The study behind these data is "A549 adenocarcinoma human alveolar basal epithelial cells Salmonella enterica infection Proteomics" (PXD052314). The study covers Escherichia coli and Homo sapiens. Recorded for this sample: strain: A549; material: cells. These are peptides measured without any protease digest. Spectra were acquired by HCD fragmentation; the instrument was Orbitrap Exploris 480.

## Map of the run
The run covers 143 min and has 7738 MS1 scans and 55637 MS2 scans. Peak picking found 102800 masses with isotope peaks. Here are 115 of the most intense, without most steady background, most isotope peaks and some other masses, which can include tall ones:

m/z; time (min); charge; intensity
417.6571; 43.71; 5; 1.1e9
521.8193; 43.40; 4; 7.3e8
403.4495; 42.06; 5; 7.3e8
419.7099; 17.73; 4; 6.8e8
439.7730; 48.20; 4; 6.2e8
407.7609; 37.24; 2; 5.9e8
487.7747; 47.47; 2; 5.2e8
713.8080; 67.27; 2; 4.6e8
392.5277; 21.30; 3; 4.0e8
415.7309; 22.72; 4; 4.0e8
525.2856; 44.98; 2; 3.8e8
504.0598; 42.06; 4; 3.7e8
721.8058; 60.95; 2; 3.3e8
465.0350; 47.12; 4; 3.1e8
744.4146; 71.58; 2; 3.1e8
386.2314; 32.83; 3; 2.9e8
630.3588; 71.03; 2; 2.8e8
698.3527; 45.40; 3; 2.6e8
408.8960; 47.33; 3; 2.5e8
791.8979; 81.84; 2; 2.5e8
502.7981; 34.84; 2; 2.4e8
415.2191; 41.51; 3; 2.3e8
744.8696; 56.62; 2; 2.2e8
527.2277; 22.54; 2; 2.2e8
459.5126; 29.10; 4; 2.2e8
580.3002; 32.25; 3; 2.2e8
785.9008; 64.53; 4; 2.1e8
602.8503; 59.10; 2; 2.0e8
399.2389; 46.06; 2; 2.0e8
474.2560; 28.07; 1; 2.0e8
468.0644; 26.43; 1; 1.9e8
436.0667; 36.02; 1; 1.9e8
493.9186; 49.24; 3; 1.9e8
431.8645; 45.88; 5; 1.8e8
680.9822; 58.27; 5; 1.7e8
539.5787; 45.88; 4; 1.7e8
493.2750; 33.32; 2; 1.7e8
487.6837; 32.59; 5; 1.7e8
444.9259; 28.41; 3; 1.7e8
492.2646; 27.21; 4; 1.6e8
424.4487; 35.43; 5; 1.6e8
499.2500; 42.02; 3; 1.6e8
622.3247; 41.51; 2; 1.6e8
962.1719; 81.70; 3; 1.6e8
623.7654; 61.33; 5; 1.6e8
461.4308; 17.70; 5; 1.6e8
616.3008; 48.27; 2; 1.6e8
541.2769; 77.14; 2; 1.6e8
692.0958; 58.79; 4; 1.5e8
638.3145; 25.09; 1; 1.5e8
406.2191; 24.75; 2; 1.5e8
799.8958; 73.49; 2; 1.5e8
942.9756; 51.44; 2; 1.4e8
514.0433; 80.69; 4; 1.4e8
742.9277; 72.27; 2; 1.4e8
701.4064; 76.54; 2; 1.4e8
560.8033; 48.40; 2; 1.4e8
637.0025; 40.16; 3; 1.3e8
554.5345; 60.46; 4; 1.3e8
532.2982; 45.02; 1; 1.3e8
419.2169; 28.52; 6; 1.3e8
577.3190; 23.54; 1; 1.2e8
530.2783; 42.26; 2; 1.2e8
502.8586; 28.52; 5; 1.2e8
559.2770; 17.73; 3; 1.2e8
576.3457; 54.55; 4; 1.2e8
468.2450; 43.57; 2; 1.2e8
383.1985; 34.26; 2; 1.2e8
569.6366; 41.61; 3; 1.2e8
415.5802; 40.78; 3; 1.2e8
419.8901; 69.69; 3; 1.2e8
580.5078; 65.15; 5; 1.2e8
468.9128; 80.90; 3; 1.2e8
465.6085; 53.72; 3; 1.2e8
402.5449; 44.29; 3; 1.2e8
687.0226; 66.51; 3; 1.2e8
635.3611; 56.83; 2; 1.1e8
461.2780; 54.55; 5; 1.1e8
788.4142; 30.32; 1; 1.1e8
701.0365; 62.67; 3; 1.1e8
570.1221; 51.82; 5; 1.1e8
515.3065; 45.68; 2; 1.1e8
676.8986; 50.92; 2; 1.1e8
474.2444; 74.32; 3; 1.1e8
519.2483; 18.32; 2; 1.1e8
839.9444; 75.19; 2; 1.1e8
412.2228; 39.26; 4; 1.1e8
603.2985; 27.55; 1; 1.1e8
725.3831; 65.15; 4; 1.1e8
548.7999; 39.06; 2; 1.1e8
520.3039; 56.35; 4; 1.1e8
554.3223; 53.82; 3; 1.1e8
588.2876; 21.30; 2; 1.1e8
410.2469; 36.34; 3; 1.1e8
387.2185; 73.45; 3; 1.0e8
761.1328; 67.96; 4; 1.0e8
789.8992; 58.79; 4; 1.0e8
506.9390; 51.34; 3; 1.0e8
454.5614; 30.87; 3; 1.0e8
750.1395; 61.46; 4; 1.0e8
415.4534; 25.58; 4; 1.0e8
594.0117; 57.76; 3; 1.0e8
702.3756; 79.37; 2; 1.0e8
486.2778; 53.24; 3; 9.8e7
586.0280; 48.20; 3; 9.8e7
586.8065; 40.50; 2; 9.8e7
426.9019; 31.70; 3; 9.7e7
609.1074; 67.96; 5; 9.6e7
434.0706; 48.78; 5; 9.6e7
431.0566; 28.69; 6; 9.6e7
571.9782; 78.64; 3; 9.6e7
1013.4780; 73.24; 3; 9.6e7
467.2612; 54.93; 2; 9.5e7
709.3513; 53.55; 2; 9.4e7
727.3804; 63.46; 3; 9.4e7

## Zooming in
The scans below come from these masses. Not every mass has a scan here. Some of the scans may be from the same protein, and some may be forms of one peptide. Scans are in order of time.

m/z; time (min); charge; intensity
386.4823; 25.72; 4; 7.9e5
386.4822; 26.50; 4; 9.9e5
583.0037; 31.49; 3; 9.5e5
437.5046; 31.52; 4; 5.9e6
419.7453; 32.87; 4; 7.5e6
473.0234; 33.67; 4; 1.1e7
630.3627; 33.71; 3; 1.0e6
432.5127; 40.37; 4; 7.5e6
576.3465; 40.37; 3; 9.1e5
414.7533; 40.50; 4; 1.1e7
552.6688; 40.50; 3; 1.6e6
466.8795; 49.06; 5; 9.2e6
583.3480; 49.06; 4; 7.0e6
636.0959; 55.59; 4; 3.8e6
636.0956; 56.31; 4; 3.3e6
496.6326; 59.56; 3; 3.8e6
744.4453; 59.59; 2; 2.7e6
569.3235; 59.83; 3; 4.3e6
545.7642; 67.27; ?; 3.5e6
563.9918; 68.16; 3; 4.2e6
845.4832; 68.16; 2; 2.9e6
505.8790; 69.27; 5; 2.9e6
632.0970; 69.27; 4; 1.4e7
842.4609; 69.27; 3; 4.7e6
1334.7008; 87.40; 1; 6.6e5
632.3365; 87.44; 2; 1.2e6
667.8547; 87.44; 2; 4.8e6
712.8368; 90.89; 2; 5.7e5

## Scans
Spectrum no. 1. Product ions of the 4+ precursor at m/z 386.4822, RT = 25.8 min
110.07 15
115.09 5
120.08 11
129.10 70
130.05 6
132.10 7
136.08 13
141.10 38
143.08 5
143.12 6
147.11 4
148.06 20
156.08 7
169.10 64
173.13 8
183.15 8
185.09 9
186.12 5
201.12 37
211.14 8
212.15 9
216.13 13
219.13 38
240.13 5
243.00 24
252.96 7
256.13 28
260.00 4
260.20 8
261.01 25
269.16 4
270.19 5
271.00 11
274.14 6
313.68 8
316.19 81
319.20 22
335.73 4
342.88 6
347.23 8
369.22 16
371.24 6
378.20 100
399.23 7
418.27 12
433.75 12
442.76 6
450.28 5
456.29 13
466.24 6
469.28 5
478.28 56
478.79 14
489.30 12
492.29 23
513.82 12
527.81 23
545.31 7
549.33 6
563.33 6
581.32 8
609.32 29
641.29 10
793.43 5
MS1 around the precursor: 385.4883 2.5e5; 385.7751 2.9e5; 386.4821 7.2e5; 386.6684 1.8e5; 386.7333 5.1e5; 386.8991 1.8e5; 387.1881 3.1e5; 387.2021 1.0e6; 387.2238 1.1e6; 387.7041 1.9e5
Ranking:
* RNKERISVAAASKL (0.90)
Matched peaks: 132.10 is y1, 201.12 is y4-NH3²⁺, 260.20 is y2, 347.23 is y3, 418.27 is y4, 433.75 is b7-H2O²⁺, 442.76 is b7²⁺, 489.30 is y5, 492.29 is b8²⁺, 527.81 is b9²⁺, 563.33 is b10²⁺

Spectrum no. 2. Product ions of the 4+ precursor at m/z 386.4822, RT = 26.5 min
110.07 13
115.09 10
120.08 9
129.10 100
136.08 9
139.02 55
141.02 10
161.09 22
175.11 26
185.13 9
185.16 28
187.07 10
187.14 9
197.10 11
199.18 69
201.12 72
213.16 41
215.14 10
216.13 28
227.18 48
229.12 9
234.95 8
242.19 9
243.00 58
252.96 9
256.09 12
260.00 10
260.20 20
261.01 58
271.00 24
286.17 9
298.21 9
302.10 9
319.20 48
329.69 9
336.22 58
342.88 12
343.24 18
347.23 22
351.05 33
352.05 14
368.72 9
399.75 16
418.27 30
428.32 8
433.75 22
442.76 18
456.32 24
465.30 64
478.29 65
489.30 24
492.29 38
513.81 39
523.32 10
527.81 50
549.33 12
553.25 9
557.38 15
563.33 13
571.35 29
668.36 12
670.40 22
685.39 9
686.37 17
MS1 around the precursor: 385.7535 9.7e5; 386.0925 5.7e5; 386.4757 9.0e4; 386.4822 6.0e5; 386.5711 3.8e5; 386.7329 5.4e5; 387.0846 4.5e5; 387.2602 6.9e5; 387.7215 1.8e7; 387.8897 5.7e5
The same precursor as scan 1. The peaks in common include scan 1's b7²⁺, b8²⁺, b9²⁺, b10²⁺, y2, y3, y4 and y5.
Ranking:
* RNKERISVAAASKL (0.90)
Matched peaks: 201.12 is y4-NH3²⁺, 242.19 is y2-H2O, 260.20 is y2, 347.23 is y3, 418.27 is y4, 433.75 is b7-H2O²⁺, 442.76 is b7²⁺, 489.30 is y5, 492.29 is b8²⁺, 527.81 is b9²⁺, 563.33 is b10²⁺, 685.39 is y13-NH3²⁺

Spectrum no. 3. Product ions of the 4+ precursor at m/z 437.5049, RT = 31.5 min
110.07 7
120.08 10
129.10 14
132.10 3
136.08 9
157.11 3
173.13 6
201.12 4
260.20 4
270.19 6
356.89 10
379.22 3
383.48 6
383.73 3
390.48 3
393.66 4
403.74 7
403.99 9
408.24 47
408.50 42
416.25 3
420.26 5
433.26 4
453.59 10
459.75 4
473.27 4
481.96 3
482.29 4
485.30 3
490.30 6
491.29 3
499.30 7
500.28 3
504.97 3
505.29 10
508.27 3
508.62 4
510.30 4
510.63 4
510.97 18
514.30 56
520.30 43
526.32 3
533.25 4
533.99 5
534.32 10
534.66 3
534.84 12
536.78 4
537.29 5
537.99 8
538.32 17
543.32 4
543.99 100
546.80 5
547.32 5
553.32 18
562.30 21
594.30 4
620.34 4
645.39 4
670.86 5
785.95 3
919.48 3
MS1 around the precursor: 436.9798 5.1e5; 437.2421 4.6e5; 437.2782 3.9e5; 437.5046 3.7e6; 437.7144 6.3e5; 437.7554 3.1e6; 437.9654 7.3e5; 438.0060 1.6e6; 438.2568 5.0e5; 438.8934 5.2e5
Ranking:
* RIYELRNKERISVA (0.99)
Matched peaks: 136.08 is immonium Y, 270.19 is b2, 416.25 is b6²⁺, 433.26 is b3, 453.59 is b10³⁺, 473.27 is b7²⁺, 491.29 is b11³⁺, 520.30 is b12³⁺, 553.32 is b13³⁺, 562.30 is b4

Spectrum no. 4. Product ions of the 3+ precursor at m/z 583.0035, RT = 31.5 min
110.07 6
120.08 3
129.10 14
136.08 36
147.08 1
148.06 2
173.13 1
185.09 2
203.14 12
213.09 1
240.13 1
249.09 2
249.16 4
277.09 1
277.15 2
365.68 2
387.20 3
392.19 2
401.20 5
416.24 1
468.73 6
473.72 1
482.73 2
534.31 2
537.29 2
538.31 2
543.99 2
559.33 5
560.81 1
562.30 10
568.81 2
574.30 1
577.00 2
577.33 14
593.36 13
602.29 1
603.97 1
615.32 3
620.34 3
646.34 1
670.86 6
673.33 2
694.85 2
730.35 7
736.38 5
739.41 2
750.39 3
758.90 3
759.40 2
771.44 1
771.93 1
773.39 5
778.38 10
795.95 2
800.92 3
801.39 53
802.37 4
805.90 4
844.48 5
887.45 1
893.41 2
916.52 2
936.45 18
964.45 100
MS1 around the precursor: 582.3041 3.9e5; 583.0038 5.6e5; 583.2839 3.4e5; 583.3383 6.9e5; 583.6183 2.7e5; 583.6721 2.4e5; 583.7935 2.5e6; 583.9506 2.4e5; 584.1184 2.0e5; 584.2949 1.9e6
Ranking:
* RIYELRNKERISVA (0.90)
Matched peaks: 136.08 is immonium Y, 416.24 is b6²⁺, 562.30 is b4, 577.00 is prec-H2O³⁺, 577.33 is prec-NH3³⁺, 593.36 is y10²⁺, 739.41 is y12²⁺, 795.95 is y13²⁺, 916.52 is y8

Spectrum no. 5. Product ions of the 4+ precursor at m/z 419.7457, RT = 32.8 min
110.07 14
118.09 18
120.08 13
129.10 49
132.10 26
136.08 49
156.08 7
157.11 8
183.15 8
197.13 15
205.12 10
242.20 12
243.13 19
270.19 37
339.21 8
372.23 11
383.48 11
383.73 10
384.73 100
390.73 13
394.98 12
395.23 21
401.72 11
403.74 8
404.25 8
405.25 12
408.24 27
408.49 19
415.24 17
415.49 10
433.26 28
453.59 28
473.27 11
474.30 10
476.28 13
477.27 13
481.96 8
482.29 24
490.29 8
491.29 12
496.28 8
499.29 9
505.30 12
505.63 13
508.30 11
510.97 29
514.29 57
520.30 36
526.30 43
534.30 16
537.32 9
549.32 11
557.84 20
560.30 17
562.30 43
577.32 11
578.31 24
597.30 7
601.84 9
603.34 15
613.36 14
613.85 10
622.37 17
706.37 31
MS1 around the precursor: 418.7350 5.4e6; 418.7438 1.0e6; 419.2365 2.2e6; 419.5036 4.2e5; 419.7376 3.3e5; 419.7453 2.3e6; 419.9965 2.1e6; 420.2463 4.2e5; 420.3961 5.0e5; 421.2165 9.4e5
Against scan 3, the neutral mass is about 71.04 Da lighter. Shared peaks include scan 3's b2, b3, b4, b7²⁺, b10³⁺, b11³⁺ and b12³⁺.
Ranking:
* RIYELRNKERISV (0.99)
Matched peaks: 118.09 is y1, 136.08 is immonium Y, 205.12 is y2, 242.20 is a2, 270.19 is b2, 372.23 is y9³⁺, 405.25 is a3, 415.24 is y10³⁺, 415.49 is prec-NH3⁴⁺, 433.26 is b3, 453.59 is b10³⁺, 473.27 is b7²⁺, 474.30 is y4, 491.29 is b11³⁺, 520.30 is b12³⁺, 534.30 is a4, 537.32 is b8²⁺, 549.32 is y9-NH3²⁺, 557.84 is y9²⁺, 562.30 is b4, 601.84 is b9²⁺, 603.34 is y5, 613.36 is y10-H2O²⁺, 613.85 is y10-NH3²⁺, 622.37 is y10²⁺

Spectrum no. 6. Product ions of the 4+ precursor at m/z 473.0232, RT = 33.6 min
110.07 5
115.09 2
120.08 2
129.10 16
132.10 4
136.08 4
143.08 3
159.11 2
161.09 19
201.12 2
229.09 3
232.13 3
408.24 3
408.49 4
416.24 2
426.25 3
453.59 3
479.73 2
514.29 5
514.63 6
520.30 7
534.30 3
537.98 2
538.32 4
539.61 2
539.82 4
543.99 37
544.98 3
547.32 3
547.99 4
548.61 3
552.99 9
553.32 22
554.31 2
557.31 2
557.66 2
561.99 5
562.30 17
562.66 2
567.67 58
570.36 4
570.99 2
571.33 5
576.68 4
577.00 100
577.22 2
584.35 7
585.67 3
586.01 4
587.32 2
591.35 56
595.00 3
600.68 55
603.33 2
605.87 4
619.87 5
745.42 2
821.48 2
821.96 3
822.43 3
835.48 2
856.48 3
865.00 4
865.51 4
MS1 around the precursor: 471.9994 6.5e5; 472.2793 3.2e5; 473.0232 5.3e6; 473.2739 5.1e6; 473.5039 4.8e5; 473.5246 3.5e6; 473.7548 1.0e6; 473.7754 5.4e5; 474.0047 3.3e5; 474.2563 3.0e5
Compared with scan 3, this peptide measures about 142.07 Da heavier. The peaks in common include that scan's b4, b6²⁺, b10³⁺, b12³⁺ and b13³⁺.
Ranking:
* RIYELRNKERISVAAA (0.90)
Matched peaks: 136.08 is immonium Y, 143.08 is y2-H2O, 161.09 is y2, 201.12 is internal IS, 232.13 is y3, 416.24 is b6²⁺, 453.59 is b10³⁺, 520.30 is b12³⁺, 534.30 is a4, 553.32 is b13³⁺, 562.30 is b4, 577.00 is b14³⁺, 600.68 is b15³⁺, 856.48 is b14-NH3²⁺, 865.00 is b14²⁺

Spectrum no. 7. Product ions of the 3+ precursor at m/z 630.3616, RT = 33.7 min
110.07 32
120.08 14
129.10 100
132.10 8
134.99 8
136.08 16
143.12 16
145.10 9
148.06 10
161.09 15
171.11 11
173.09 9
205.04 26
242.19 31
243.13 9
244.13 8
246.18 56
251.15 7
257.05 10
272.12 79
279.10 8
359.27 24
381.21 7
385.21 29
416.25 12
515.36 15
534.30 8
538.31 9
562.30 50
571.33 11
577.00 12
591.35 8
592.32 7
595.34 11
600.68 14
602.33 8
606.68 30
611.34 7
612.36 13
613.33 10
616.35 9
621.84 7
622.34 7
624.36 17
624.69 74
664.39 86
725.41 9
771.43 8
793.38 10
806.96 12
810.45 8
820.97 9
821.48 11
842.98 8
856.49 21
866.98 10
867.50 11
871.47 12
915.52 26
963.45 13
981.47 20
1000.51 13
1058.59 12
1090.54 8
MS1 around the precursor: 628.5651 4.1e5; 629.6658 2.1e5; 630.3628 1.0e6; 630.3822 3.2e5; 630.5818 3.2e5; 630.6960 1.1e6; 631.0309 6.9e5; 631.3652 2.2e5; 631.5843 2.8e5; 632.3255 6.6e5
Same neutral mass as scan 6, in a different charge state and at about the same time. Shared peaks include that scan's b4, b6²⁺ and y2.
Ranking:
* RIYELRNKERISVAAA (0.90)
Matched peaks: 136.08 is immonium Y, 161.09 is y2, 416.25 is b6²⁺, 534.30 is a4, 562.30 is b4, 624.36 is prec-H2O³⁺, 624.69 is prec-NH3³⁺, 664.39 is y12²⁺, 771.43 is b12-NH3²⁺, 810.45 is y14²⁺, 820.97 is b13-NH3²⁺, 821.48 is b13-NH3²⁺+i, 856.49 is b14-NH3²⁺, 866.98 is y15²⁺, 1058.59 is y10

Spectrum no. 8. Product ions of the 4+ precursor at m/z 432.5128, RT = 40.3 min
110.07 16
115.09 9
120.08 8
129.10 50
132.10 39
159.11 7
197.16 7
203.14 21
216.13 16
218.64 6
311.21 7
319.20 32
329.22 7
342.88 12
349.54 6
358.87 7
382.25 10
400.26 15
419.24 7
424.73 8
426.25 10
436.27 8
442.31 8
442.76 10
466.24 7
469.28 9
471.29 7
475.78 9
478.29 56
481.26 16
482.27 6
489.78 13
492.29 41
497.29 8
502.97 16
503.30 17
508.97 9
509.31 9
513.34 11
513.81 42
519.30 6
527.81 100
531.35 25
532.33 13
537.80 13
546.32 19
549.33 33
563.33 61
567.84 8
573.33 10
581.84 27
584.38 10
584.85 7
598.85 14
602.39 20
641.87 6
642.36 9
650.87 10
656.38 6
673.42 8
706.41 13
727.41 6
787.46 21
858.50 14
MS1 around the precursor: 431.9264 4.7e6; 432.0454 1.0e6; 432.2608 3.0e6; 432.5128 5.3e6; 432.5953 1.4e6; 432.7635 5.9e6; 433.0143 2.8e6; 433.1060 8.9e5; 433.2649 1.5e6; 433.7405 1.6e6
Relative to scan 1, the neutral mass is about 184.12 Da heavier. Recurring here: scan 1's b7²⁺, b8²⁺, b9²⁺ and b10²⁺. Shifted by that mass: scan 1's y3 to 531.35 (y5 here), y4 to 602.39 (y6 here), y5 to 673.42 (y7 here).
Ranking:
* RNKERISVAAASKLLA (0.99)
Matched peaks: 203.14 is y2, 311.21 is internal SKL-H2O, 329.22 is internal SKL, 400.26 is internal ASKL, 442.31 is internal SKLL, 442.76 is b7²⁺, 492.29 is b8²⁺, 508.97 is b14³⁺, 509.31 is b14³⁺+i, 513.34 is y5-H2O, 513.81 is y11-NH3²⁺, 519.30 is b9-NH3²⁺, 527.81 is b9²⁺, 531.35 is y5, 563.33 is b10²⁺, 584.38 is y6-H2O, 598.85 is b11²⁺, 602.39 is y6, 642.36 is b12²⁺, 656.38 is y13-NH3²⁺, 673.42 is y7, 706.41 is b13²⁺

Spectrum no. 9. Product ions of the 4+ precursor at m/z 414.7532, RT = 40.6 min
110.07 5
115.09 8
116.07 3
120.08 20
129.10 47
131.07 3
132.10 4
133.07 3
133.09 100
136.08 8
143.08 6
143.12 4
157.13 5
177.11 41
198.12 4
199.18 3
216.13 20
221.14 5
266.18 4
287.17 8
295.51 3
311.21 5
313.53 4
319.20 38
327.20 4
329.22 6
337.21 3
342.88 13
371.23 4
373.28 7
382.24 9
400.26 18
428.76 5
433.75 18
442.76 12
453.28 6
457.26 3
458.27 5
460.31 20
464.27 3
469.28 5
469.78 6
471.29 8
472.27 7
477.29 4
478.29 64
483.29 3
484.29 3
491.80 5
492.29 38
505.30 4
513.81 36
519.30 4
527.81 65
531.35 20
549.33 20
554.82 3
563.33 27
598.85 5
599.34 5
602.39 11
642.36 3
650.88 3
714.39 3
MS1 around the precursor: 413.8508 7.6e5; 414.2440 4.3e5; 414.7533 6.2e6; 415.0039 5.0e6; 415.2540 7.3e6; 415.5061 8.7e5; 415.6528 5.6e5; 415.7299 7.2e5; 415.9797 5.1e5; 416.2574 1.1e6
Against scan 8, this peptide measures about 71.04 Da lighter. Shared peaks include scan 8's b7²⁺, b8²⁺, b9²⁺, b10²⁺, b11²⁺ and b12²⁺. Moved by the same mass: scan 8's y2 to 132.10 (y1 here), y5 to 460.31 (y4 here), y6 to 531.35 (y5 here), y7 to 602.39 (y6 here).
Ranking:
* RNKERISVAAASKLL (0.99)
Matched peaks: 132.10 is y1, 266.18 is y5²⁺, 287.17 is internal ASK, 295.51 is b7³⁺, 311.21 is internal SKL-H2O, 329.22 is internal SKL, 337.21 is y7²⁺, 371.23 is internal ISVA, 373.28 is y3, 400.26 is internal ASKL, 433.75 is b7-H2O²⁺, 442.76 is b7²⁺, 460.31 is y4, 478.29 is y10-NH3²⁺, 483.29 is b8-H2O²⁺, 492.29 is b8²⁺, 519.30 is b9-NH3²⁺, 527.81 is b9²⁺, 531.35 is y5, 554.82 is b10-NH3²⁺, 563.33 is b10²⁺, 598.85 is b11²⁺, 602.39 is y6, 642.36 is b12²⁺

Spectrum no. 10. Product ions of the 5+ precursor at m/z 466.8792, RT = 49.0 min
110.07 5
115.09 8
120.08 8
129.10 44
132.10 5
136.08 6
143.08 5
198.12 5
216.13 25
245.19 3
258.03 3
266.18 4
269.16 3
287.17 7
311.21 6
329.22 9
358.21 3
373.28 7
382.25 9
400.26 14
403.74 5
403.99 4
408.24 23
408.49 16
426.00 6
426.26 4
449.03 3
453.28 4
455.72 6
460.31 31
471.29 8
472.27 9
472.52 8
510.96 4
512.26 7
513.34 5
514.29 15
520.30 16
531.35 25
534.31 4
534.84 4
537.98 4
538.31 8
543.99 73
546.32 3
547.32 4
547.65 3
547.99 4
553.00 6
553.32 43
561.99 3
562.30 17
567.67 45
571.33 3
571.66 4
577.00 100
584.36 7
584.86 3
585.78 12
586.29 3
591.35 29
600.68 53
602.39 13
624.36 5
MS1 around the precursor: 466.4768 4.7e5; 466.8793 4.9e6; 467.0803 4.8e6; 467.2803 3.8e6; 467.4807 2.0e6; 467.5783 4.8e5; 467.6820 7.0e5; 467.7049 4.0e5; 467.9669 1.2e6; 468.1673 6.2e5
Against scan 6, this peptide measures about 441.30 Da heavier. The peaks in common include that scan's b4, b12³⁺, b13³⁺, b14³⁺ and b15³⁺. Shifted by that mass: scan 6's y2 to 602.39 (y6 here).
Ranking:
* RIYELRNKERISVAAASKLL (0.90)
Matched peaks: 115.09 is internal AA-CO, 132.10 is y1, 136.08 is immonium Y, 143.08 is internal AA, 198.12 is internal SK-H2O, 216.13 is internal SK, 245.19 is y2, 266.18 is y5²⁺, 269.16 is internal ASK-H2O, 287.17 is internal ASK, 311.21 is internal SKL-H2O, 329.22 is internal SKL, 358.21 is internal AASK, 373.28 is y3, 400.26 is internal ASKL, 460.31 is y4, 513.34 is y5-H2O, 520.30 is b12³⁺, 531.35 is y5, 553.32 is b13³⁺, 562.30 is b4, 577.00 is b14³⁺, 600.68 is b15³⁺, 602.39 is y6, 624.36 is b16³⁺

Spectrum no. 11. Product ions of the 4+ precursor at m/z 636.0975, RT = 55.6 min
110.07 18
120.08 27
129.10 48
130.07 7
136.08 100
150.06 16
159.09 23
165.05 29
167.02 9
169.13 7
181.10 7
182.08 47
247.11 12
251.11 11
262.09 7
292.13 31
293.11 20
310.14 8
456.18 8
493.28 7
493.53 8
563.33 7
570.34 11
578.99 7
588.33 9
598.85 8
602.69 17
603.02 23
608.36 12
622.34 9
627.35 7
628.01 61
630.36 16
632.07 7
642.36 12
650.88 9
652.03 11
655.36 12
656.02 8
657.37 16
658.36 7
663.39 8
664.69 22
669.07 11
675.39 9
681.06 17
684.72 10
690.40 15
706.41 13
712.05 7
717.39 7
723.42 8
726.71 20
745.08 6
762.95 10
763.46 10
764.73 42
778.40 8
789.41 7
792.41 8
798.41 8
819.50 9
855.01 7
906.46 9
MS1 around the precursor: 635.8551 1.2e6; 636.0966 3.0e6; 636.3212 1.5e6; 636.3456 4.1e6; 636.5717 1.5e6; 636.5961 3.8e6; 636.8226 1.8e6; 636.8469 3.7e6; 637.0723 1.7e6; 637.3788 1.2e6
Relative to scan 8, this peptide measures about 814.34 Da heavier. Recurring here: that scan's b10²⁺, b11²⁺, b12²⁺ and b13²⁺.
Ranking:
* RNKERISVAAASKLLANM(+15.99)VYQY (0.99)
Matched peaks: 136.08 is immonium Y, 182.08 is y1, 292.13 is y2-H2O, 293.11 is y2-NH3, 310.14 is y2, 456.18 is y3-NH3, 563.33 is b10²⁺, 570.34 is b16³⁺, 598.85 is b11²⁺, 608.36 is b17³⁺, 642.36 is b12²⁺, 657.37 is b18³⁺, 690.40 is b19³⁺, 706.41 is b13²⁺, 762.95 is b14²⁺, 763.46 is b14²⁺+i, 819.50 is b15²⁺, 855.01 is b16²⁺

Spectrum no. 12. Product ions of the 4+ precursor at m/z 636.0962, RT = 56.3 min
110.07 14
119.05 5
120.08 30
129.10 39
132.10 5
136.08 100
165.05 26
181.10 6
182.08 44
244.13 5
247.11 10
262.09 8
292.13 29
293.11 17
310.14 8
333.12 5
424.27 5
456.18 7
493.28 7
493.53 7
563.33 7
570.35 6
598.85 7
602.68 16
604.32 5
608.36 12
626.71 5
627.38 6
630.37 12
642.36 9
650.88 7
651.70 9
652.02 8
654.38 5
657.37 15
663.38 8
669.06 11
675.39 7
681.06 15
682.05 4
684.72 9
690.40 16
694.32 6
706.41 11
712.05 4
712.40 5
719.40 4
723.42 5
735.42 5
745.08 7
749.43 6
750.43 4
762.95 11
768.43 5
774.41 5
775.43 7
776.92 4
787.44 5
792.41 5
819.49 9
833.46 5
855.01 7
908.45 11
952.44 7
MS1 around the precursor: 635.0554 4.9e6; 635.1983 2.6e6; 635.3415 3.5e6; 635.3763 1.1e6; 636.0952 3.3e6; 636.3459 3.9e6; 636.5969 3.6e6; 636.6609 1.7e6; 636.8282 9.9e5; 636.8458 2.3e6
The same precursor as scan 11. The peaks in common include that scan's b15²⁺, b16²⁺, b16³⁺, b17³⁺, b18³⁺, b19³⁺, y1 and y2.
Ranking:
* RNKERISVAAASKLLANM(+15.99)VYQY (0.99)
Matched peaks: 136.08 is immonium Y, 182.08 is y1, 262.09 is internal NM(+15.99), 292.13 is y2-H2O, 293.11 is y2-NH3, 310.14 is y2, 333.12 is internal ANM(+15.99), 456.18 is y3-NH3, 563.33 is b10²⁺, 570.35 is b16³⁺, 598.85 is b11²⁺, 608.36 is b17³⁺, 642.36 is b12²⁺, 657.37 is b18³⁺, 690.40 is b19³⁺, 706.41 is b13²⁺, 762.95 is b14²⁺, 787.44 is b21³⁺, 819.49 is b15²⁺, 855.01 is b16²⁺

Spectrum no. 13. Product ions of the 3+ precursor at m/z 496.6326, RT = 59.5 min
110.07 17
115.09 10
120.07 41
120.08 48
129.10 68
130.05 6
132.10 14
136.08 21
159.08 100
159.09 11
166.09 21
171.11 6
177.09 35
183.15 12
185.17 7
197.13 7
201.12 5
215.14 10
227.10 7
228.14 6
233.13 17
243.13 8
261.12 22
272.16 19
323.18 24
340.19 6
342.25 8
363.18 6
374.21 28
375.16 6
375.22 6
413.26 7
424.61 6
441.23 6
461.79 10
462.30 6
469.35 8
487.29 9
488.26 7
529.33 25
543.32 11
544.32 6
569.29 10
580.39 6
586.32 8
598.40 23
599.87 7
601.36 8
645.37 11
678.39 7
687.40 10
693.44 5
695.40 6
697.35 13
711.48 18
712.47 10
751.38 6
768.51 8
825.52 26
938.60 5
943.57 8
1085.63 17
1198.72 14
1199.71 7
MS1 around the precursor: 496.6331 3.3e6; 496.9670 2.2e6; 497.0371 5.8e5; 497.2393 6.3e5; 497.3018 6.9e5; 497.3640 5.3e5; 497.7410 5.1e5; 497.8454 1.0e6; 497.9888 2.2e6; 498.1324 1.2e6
Ranking:
* KKVIEINPYLLGT (0.99)
Matched peaks: 120.07 is y1, 129.10 is b2²⁺, 136.08 is immonium Y, 159.08 is y2-H2O, 171.11 is internal LG, 177.09 is y2, 215.14 is internal IE-CO, 228.14 is internal IN, 233.13 is internal PY-CO, 243.13 is internal IE, 261.12 is internal PY, 272.16 is y3-H2O, 374.21 is internal PYL, 413.26 is b7²⁺, 461.79 is b8²⁺, 469.35 is b4, 487.29 is internal PYLL, 543.32 is b9²⁺, 544.32 is internal PYLLG, 580.39 is b5-H2O, 598.40 is b5, 599.87 is b10²⁺, 645.37 is y6-H2O, 711.48 is b6, 825.52 is b7, 1085.63 is b9, 1198.72 is b10

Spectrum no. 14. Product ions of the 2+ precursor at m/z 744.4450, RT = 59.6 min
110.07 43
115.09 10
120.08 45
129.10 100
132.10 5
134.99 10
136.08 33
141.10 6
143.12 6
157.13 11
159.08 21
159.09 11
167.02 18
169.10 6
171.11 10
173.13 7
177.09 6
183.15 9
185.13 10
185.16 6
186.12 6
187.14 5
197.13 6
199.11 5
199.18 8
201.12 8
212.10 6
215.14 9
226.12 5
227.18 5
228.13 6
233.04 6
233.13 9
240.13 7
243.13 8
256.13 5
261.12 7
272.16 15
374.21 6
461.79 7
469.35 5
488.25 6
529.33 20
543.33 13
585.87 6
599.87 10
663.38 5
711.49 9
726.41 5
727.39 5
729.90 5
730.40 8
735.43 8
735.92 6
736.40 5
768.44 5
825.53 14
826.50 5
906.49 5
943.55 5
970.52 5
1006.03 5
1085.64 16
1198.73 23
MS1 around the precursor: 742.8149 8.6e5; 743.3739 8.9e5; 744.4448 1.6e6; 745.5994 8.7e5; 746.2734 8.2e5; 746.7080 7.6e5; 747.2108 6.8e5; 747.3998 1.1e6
The same neutral mass as scan 13, at another charge and at about the same time. The peaks in common include that scan's b6, b7, b8²⁺, b9, b9²⁺, b10, b10²⁺ and y2.
Ranking:
* KKVIEINPYLLGT (0.99)
Matched peaks: 136.08 is immonium Y, 159.08 is y2-H2O, 177.09 is y2, 272.16 is y3-H2O, 374.21 is internal PYL, 461.79 is b8²⁺, 469.35 is b4, 543.33 is b9²⁺, 599.87 is b10²⁺, 663.38 is y6, 711.49 is b6, 825.53 is b7, 1085.64 is b9, 1198.73 is b10

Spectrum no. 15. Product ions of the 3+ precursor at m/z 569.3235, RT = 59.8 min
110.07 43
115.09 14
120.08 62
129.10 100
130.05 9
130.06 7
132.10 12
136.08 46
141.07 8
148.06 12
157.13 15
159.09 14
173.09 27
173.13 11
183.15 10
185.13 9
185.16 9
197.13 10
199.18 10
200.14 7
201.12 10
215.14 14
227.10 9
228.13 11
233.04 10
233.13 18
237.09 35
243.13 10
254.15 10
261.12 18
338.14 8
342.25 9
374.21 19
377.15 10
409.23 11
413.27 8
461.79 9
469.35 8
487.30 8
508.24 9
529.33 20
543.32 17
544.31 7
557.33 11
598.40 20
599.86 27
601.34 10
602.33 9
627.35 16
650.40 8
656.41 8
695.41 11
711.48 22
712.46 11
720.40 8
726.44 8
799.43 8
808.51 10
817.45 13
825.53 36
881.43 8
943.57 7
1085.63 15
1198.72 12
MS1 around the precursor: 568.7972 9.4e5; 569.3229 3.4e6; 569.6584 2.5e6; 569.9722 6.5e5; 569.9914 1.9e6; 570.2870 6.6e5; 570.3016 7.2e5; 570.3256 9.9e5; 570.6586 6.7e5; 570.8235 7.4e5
Relative to scan 13, this peptide measures about 218.07 Da heavier. The peaks in common include scan 13's b6, b7, b7²⁺, b8²⁺, b9, b9²⁺, b10 and b10²⁺. Shifted by that mass: that scan's y1 to 338.14 (y3 here).
Ranking:
* KKVIEINPYLLGTM(+15.99)A (0.99)
Matched peaks: 129.10 is b2²⁺, 136.08 is immonium Y, 173.09 is y2-CH4SO, 200.14 is internal IN-CO, 215.14 is internal IE-CO, 228.13 is internal IN, 233.13 is internal PY-CO, 237.09 is y2, 243.13 is internal IE, 261.12 is internal PY, 338.14 is y3, 374.21 is internal PYL, 377.15 is y4-H2O, 413.27 is b7²⁺, 461.79 is b8²⁺, 469.35 is b4, 508.24 is y5, 543.32 is b9²⁺, 544.31 is internal PYLLG, 557.33 is y6-CH4SO, 598.40 is b5, 599.86 is b10²⁺, 656.41 is b11²⁺, 711.48 is b6, 720.40 is y7-CH4SO, 726.44 is b13-H2O²⁺, 808.51 is b7-NH3, 817.45 is y8-CH4SO, 825.53 is b7, 881.43 is y8, 1085.63 is b9, 1198.72 is b10

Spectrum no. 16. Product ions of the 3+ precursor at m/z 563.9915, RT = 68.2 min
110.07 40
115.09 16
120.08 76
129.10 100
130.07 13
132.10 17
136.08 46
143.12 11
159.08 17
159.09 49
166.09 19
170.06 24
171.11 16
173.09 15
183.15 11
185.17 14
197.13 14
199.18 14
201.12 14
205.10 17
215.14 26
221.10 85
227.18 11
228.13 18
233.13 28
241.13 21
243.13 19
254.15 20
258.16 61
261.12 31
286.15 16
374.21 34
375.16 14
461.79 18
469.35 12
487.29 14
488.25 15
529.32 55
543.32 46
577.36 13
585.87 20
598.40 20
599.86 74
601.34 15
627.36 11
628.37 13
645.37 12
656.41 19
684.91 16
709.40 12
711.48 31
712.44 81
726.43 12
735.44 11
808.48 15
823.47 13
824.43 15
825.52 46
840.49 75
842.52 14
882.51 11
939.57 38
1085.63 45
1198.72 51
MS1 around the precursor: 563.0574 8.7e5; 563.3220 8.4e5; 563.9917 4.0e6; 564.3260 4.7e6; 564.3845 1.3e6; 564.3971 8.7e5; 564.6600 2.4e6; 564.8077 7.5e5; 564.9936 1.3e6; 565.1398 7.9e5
Relative to scan 15, this peptide measures about 16.00 Da lighter. Recurring here: that scan's b6, b7, b8²⁺, b9, b9²⁺, b10, b10²⁺ and b11²⁺. Moved by the same mass: scan 15's y2 to 221.10.
Ranking:
* KKVIEINPYLLGTMA (0.99)
Matched peaks: 129.10 is b2²⁺, 136.08 is immonium Y, 221.10 is y2, 374.21 is internal PYL, 461.79 is b8²⁺, 469.35 is b4, 487.29 is internal PYLL, 543.32 is b9²⁺, 598.40 is b5, 599.86 is b10²⁺, 645.37 is internal PYLLGT, 656.41 is b11²⁺, 684.91 is b12²⁺, 711.48 is b6, 726.43 is b13-H2O²⁺, 735.44 is b13²⁺, 825.52 is b7, 1085.63 is b9, 1198.72 is b10

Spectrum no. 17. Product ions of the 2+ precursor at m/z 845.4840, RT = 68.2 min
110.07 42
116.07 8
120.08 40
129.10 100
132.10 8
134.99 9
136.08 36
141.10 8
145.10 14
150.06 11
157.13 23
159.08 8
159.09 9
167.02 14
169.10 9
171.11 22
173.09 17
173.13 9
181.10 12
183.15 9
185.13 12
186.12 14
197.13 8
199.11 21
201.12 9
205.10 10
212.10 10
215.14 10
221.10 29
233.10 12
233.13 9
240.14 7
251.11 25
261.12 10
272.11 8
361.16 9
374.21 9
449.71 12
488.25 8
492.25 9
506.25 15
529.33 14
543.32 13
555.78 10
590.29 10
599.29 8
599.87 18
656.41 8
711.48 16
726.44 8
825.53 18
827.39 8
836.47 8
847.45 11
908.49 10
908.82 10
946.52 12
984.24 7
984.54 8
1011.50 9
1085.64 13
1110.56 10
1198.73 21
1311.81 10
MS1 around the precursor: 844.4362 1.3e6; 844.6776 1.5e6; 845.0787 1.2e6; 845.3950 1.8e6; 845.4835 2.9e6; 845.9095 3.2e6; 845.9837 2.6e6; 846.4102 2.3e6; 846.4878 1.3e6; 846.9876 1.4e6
Same neutral mass as scan 16, in a different charge state and at about the same time. Shared peaks include that scan's b6, b7, b9, b9²⁺, b10, b10²⁺, b11²⁺ and y2.
Ranking:
* KKVIEINPYLLGTMA (0.90)
Matched peaks: 136.08 is immonium Y, 221.10 is y2, 361.16 is y4-H2O, 374.21 is internal PYL, 488.25 is internal INPY, 492.25 is y5, 543.32 is b9²⁺, 599.87 is b10²⁺, 656.41 is b11²⁺, 711.48 is b6, 726.44 is b13-H2O²⁺, 825.53 is b7, 836.47 is prec-H2O²⁺, 847.45 is y8-H2O, 1085.64 is b9, 1198.73 is b10, 1311.81 is b11

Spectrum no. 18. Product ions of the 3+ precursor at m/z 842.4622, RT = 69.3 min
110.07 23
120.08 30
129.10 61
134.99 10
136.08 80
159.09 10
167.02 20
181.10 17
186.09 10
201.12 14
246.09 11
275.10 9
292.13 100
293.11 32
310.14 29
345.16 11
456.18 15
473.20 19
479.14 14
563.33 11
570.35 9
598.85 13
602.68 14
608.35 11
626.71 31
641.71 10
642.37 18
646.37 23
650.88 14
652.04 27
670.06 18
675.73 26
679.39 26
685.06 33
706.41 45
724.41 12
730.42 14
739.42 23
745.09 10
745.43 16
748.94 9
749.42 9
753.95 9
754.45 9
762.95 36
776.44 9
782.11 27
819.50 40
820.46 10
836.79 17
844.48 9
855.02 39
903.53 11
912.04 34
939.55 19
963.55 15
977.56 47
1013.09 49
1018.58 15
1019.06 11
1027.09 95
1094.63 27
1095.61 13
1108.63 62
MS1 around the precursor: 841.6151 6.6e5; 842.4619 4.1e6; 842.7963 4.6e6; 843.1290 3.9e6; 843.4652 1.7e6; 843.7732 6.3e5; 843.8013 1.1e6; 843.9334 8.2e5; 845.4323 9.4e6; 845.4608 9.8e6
Against scan 12, the neutral mass is about 15.99 Da lighter. Shared peaks include scan 12's b10²⁺, b11²⁺, b12²⁺, b13²⁺, b14²⁺, b15²⁺, b16²⁺ and y2.
Ranking:
* RNKERISVAAASKLLANMVYQY (0.99)
Matched peaks: 136.08 is immonium Y, 186.09 is internal AN, 201.12 is internal IS, 246.09 is internal NM, 292.13 is y2-H2O, 310.14 is y2, 345.16 is internal NMV, 456.18 is y3-NH3, 473.20 is y3, 563.33 is b10²⁺, 598.85 is b11²⁺, 642.37 is b12²⁺, 706.41 is b13²⁺, 753.95 is b14-H2O²⁺, 754.45 is b14-H2O²⁺+i, 762.95 is b14²⁺, 819.50 is b15²⁺, 836.79 is prec-NH3³⁺, 855.02 is b16²⁺, 903.53 is b17-NH3²⁺, 912.04 is b17²⁺, 977.56 is b18²⁺, 1018.58 is b19-NH3²⁺, 1027.09 is b19²⁺, 1108.63 is b20²⁺

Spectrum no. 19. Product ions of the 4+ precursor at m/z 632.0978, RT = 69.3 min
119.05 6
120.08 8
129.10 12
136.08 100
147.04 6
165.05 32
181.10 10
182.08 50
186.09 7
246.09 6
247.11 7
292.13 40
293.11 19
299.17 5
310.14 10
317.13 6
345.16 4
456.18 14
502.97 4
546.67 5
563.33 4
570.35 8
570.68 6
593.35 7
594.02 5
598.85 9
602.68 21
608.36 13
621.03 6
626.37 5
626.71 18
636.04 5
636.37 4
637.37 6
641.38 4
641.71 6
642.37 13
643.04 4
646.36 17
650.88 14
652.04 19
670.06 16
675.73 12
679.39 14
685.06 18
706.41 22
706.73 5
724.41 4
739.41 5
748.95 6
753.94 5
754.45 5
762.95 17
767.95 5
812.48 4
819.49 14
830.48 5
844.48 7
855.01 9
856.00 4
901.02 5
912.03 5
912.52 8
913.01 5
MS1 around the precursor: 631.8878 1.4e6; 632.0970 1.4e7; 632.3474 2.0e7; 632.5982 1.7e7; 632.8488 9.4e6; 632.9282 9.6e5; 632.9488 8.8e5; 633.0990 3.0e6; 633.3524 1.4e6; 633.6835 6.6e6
Same neutral mass as scan 18, in a different charge state and at about the same time. Recurring here: that scan's b11²⁺, b12²⁺, b13²⁺, b14²⁺, b15²⁺, b16²⁺, b17²⁺ and y2.
Ranking:
* RNKERISVAAASKLLANMVYQY (0.99)
Matched peaks: 136.08 is immonium Y, 182.08 is y1, 186.09 is internal AN, 246.09 is internal NM, 292.13 is y2-H2O, 293.11 is y2-NH3, 299.17 is internal LAN, 310.14 is y2, 317.13 is internal ANM, 345.16 is internal NMV, 456.18 is y3-NH3, 546.67 is b15³⁺, 563.33 is b10²⁺, 570.35 is b16³⁺, 598.85 is b11²⁺, 608.36 is b17³⁺, 642.37 is b12²⁺, 652.04 is b18³⁺, 685.06 is b19³⁺, 706.41 is b13²⁺, 739.41 is b20³⁺, 753.94 is b14-H2O²⁺, 762.95 is b14²⁺, 819.49 is b15²⁺, 855.01 is b16²⁺, 912.03 is b17²⁺

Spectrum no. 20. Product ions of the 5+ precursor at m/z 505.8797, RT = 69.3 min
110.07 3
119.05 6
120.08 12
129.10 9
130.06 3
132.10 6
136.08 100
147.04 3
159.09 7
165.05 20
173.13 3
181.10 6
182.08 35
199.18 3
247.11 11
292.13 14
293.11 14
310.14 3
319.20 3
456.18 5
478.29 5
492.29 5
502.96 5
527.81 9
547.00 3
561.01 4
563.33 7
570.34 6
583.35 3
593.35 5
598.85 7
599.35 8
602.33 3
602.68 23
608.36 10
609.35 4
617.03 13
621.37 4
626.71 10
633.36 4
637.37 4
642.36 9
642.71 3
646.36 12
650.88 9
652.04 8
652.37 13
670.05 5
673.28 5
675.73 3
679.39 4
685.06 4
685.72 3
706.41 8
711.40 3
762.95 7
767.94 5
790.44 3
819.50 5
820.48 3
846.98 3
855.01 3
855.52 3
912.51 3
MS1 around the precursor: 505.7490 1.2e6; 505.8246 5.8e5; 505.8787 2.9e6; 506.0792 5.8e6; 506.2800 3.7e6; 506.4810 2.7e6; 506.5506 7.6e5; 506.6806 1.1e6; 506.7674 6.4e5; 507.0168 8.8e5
The same neutral mass as scan 19, in a different charge state and at about the same time. Shared peaks include that scan's b15²⁺, b16²⁺, b16³⁺, b17³⁺, b18³⁺, b19³⁺, y1 and y2.
Ranking:
* RNKERISVAAASKLLANMVYQY (0.99)
Matched peaks: 136.08 is immonium Y, 182.08 is y1, 292.13 is y2-H2O, 293.11 is y2-NH3, 310.14 is y2, 456.18 is y3-NH3, 492.29 is b8²⁺, 527.81 is b9²⁺, 563.33 is b10²⁺, 570.34 is b16³⁺, 598.85 is b11²⁺, 599.35 is b11²⁺+i, 608.36 is b17³⁺, 633.36 is b12-H2O²⁺, 642.36 is b12²⁺, 652.04 is b18³⁺, 652.37 is b18³⁺+i, 685.06 is b19³⁺, 706.41 is b13²⁺, 762.95 is b14²⁺, 819.50 is b15²⁺, 855.01 is b16²⁺

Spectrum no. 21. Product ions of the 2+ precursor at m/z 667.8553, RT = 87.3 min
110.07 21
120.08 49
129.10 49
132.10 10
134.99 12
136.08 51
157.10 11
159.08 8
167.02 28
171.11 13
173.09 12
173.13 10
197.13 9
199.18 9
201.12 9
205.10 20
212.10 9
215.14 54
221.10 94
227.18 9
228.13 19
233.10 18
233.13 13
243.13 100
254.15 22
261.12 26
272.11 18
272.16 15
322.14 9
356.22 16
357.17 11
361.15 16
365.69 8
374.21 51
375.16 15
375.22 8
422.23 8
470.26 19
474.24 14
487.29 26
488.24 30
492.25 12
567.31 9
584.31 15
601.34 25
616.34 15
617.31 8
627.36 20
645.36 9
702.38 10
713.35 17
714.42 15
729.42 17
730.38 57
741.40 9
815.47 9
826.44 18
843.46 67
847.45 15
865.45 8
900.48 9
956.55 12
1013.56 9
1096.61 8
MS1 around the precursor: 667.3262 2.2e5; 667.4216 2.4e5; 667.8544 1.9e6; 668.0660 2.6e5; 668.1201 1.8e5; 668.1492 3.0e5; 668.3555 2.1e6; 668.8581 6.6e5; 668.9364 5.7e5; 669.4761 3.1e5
Compared with scan 16, this peptide measures about 355.26 Da lighter. Recurring here: that scan's y2. Shifted by that mass: that scan's b6 to 356.22 (b3 here), b7 to 470.26 (b4 here), b9 to 730.38 (b6 here), b10 to 843.46 (b7 here).
Ranking:
* IEINPYLLGTMA (0.99)
Matched peaks: 136.08 is immonium Y, 159.08 is internal GT, 171.11 is internal LG, 199.18 is internal LL-CO, 205.10 is internal TM-CO, 212.10 is internal NP, 215.14 is a2, 221.10 is y2, 227.18 is internal LL, 228.13 is internal IN, 233.10 is internal TM, 233.13 is internal PY-CO, 243.13 is b2, 254.15 is internal LGT-H2O, 261.12 is internal PY, 272.16 is internal LGT, 322.14 is y3, 356.22 is b3, 357.17 is internal EIN, 361.15 is y4-H2O, 374.21 is internal PYL, 470.26 is b4, 474.24 is y5-H2O, 487.29 is internal PYLL, 492.25 is y5, 567.31 is b5, 645.36 is internal PYLLGT, 702.38 is a6, 713.35 is b6-NH3, 730.38 is b6, 826.44 is b7-NH3, 843.46 is b7, 865.45 is y8, 956.55 is b8, 1013.56 is b9, 1096.61 is b10-H2O

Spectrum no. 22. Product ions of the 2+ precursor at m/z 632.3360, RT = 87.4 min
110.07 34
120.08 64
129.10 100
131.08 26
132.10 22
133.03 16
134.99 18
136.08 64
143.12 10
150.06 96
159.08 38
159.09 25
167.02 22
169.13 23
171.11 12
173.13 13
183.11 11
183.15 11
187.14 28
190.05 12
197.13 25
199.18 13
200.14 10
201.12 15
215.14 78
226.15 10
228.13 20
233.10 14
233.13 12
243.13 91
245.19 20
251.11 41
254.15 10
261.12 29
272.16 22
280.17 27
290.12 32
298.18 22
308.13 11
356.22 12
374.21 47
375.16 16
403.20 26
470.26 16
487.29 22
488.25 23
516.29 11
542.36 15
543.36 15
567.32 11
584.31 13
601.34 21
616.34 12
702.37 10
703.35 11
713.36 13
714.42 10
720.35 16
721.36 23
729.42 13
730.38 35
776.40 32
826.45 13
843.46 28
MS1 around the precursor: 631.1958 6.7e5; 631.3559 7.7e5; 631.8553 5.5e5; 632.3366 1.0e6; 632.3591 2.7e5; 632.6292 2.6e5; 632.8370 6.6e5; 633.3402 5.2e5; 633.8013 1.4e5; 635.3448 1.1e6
Relative to scan 21, this peptide measures about 71.04 Da lighter. The peaks in common include that scan's b2, b3, b4, b5, b6 and b7. Moved by the same mass: that scan's y2 to 150.06 (y1 here), y3 to 251.11 (y2 here).
Ranking:
* IEINPYLLGTM (0.99)
Matched peaks: 136.08 is immonium Y, 150.06 is y1, 215.14 is a2, 233.10 is y2-H2O, 243.13 is b2, 251.11 is y2, 254.15 is internal LGT-H2O, 272.16 is internal LGT, 290.12 is y3-H2O, 308.13 is y3, 356.22 is b3, 374.21 is internal PYL, 403.20 is y4-H2O, 470.26 is b4, 487.29 is internal PYLL, 516.29 is y5-H2O, 567.32 is b5, 713.36 is b6-NH3, 730.38 is b6, 776.40 is y7-H2O, 843.46 is b7

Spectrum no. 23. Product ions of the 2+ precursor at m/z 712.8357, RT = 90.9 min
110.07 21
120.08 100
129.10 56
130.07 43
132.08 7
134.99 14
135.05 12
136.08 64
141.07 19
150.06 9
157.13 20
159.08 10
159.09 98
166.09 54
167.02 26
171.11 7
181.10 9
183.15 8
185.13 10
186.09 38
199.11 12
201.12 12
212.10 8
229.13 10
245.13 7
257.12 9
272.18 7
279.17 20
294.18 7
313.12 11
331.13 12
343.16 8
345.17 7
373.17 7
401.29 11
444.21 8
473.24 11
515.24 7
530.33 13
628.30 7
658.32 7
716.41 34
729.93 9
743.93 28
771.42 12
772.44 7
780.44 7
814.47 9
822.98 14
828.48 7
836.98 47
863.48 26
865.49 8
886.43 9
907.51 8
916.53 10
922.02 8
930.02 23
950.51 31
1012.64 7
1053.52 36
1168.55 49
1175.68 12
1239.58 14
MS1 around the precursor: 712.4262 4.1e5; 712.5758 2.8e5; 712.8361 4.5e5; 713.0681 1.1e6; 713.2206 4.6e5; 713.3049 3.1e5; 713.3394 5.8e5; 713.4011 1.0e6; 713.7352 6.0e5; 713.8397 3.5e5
Ranking:
* GGAADCSFWERLL (0.99)
Matched peaks: 120.08 is immonium F, 159.09 is immonium W, 186.09 is b3, 229.13 is a4, 257.12 is b4, 401.29 is y3, 530.33 is y4, 716.41 is y5, 863.48 is y6, 950.51 is y7, 1053.52 is y8, 1168.55 is y9, 1239.58 is y10
Probably co-isolated: ASGDLAKKKIYPTIWWLF (3+, m/z 713.07): 159.08 is b2, 166.09 is y1, 279.17 is y2, 331.13 is b4, 444.21 is b5, 515.24 is b6, 1175.68 is b11

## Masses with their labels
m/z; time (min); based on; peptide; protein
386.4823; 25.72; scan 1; RNKERISVAAASKL; PSMB5
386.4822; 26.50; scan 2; RNKERISVAAASKL; PSMB5
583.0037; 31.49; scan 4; RIYELRNKERISVA; PSMB5
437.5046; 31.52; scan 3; RIYELRNKERISVA; PSMB5
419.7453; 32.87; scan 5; RIYELRNKERISV; PSMB5
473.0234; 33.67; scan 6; RIYELRNKERISVAAA; PSMB5
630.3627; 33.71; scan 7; RIYELRNKERISVAAA; PSMB5
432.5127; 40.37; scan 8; RNKERISVAAASKLLA; PSMB5
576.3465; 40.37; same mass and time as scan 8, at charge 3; RNKERISVAAASKLLA; PSMB5
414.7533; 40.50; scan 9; RNKERISVAAASKLL; PSMB5
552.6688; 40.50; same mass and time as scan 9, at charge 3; RNKERISVAAASKLL; PSMB5
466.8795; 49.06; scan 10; RIYELRNKERISVAAASKLL; PSMB5
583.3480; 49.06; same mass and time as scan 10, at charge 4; RIYELRNKERISVAAASKLL; PSMB5
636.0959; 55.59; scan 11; RNKERISVAAASKLLANM(+15.99)VYQY; PSMB5
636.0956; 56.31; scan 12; RNKERISVAAASKLLANM(+15.99)VYQY; PSMB5
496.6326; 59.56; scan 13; KKVIEINPYLLGT; PSMB5
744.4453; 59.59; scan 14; KKVIEINPYLLGT; PSMB5
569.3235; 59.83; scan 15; KKVIEINPYLLGTM(+15.99)A; PSMB5
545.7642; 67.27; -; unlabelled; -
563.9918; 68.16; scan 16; KKVIEINPYLLGTMA; PSMB5
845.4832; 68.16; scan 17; KKVIEINPYLLGTMA; PSMB5
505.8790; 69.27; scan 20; RNKERISVAAASKLLANMVYQY; PSMB5
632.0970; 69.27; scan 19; RNKERISVAAASKLLANMVYQY; PSMB5
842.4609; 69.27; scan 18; RNKERISVAAASKLLANMVYQY; PSMB5
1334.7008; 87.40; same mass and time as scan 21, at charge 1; IEINPYLLGTMA; PSMB5
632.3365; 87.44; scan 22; IEINPYLLGTM; PSMB5 (or a close relative)
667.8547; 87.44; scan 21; IEINPYLLGTMA; PSMB5
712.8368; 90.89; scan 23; GGAADCSFWERLL; PSMB5

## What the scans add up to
- Scans 1, 2, 3, 4, 5, 6, 7, 8, 9, 10, 11, 12, 13, 14, 15, 16, 17, 18, 19, 20, 21, 22 and 23: 13 peptides of Proteasome subunit beta type-5 (PSMB5, P28074). These scans cover residues 91-118 and 123-149 of its 263 residues. 1 of the peptides could also come from a close relative.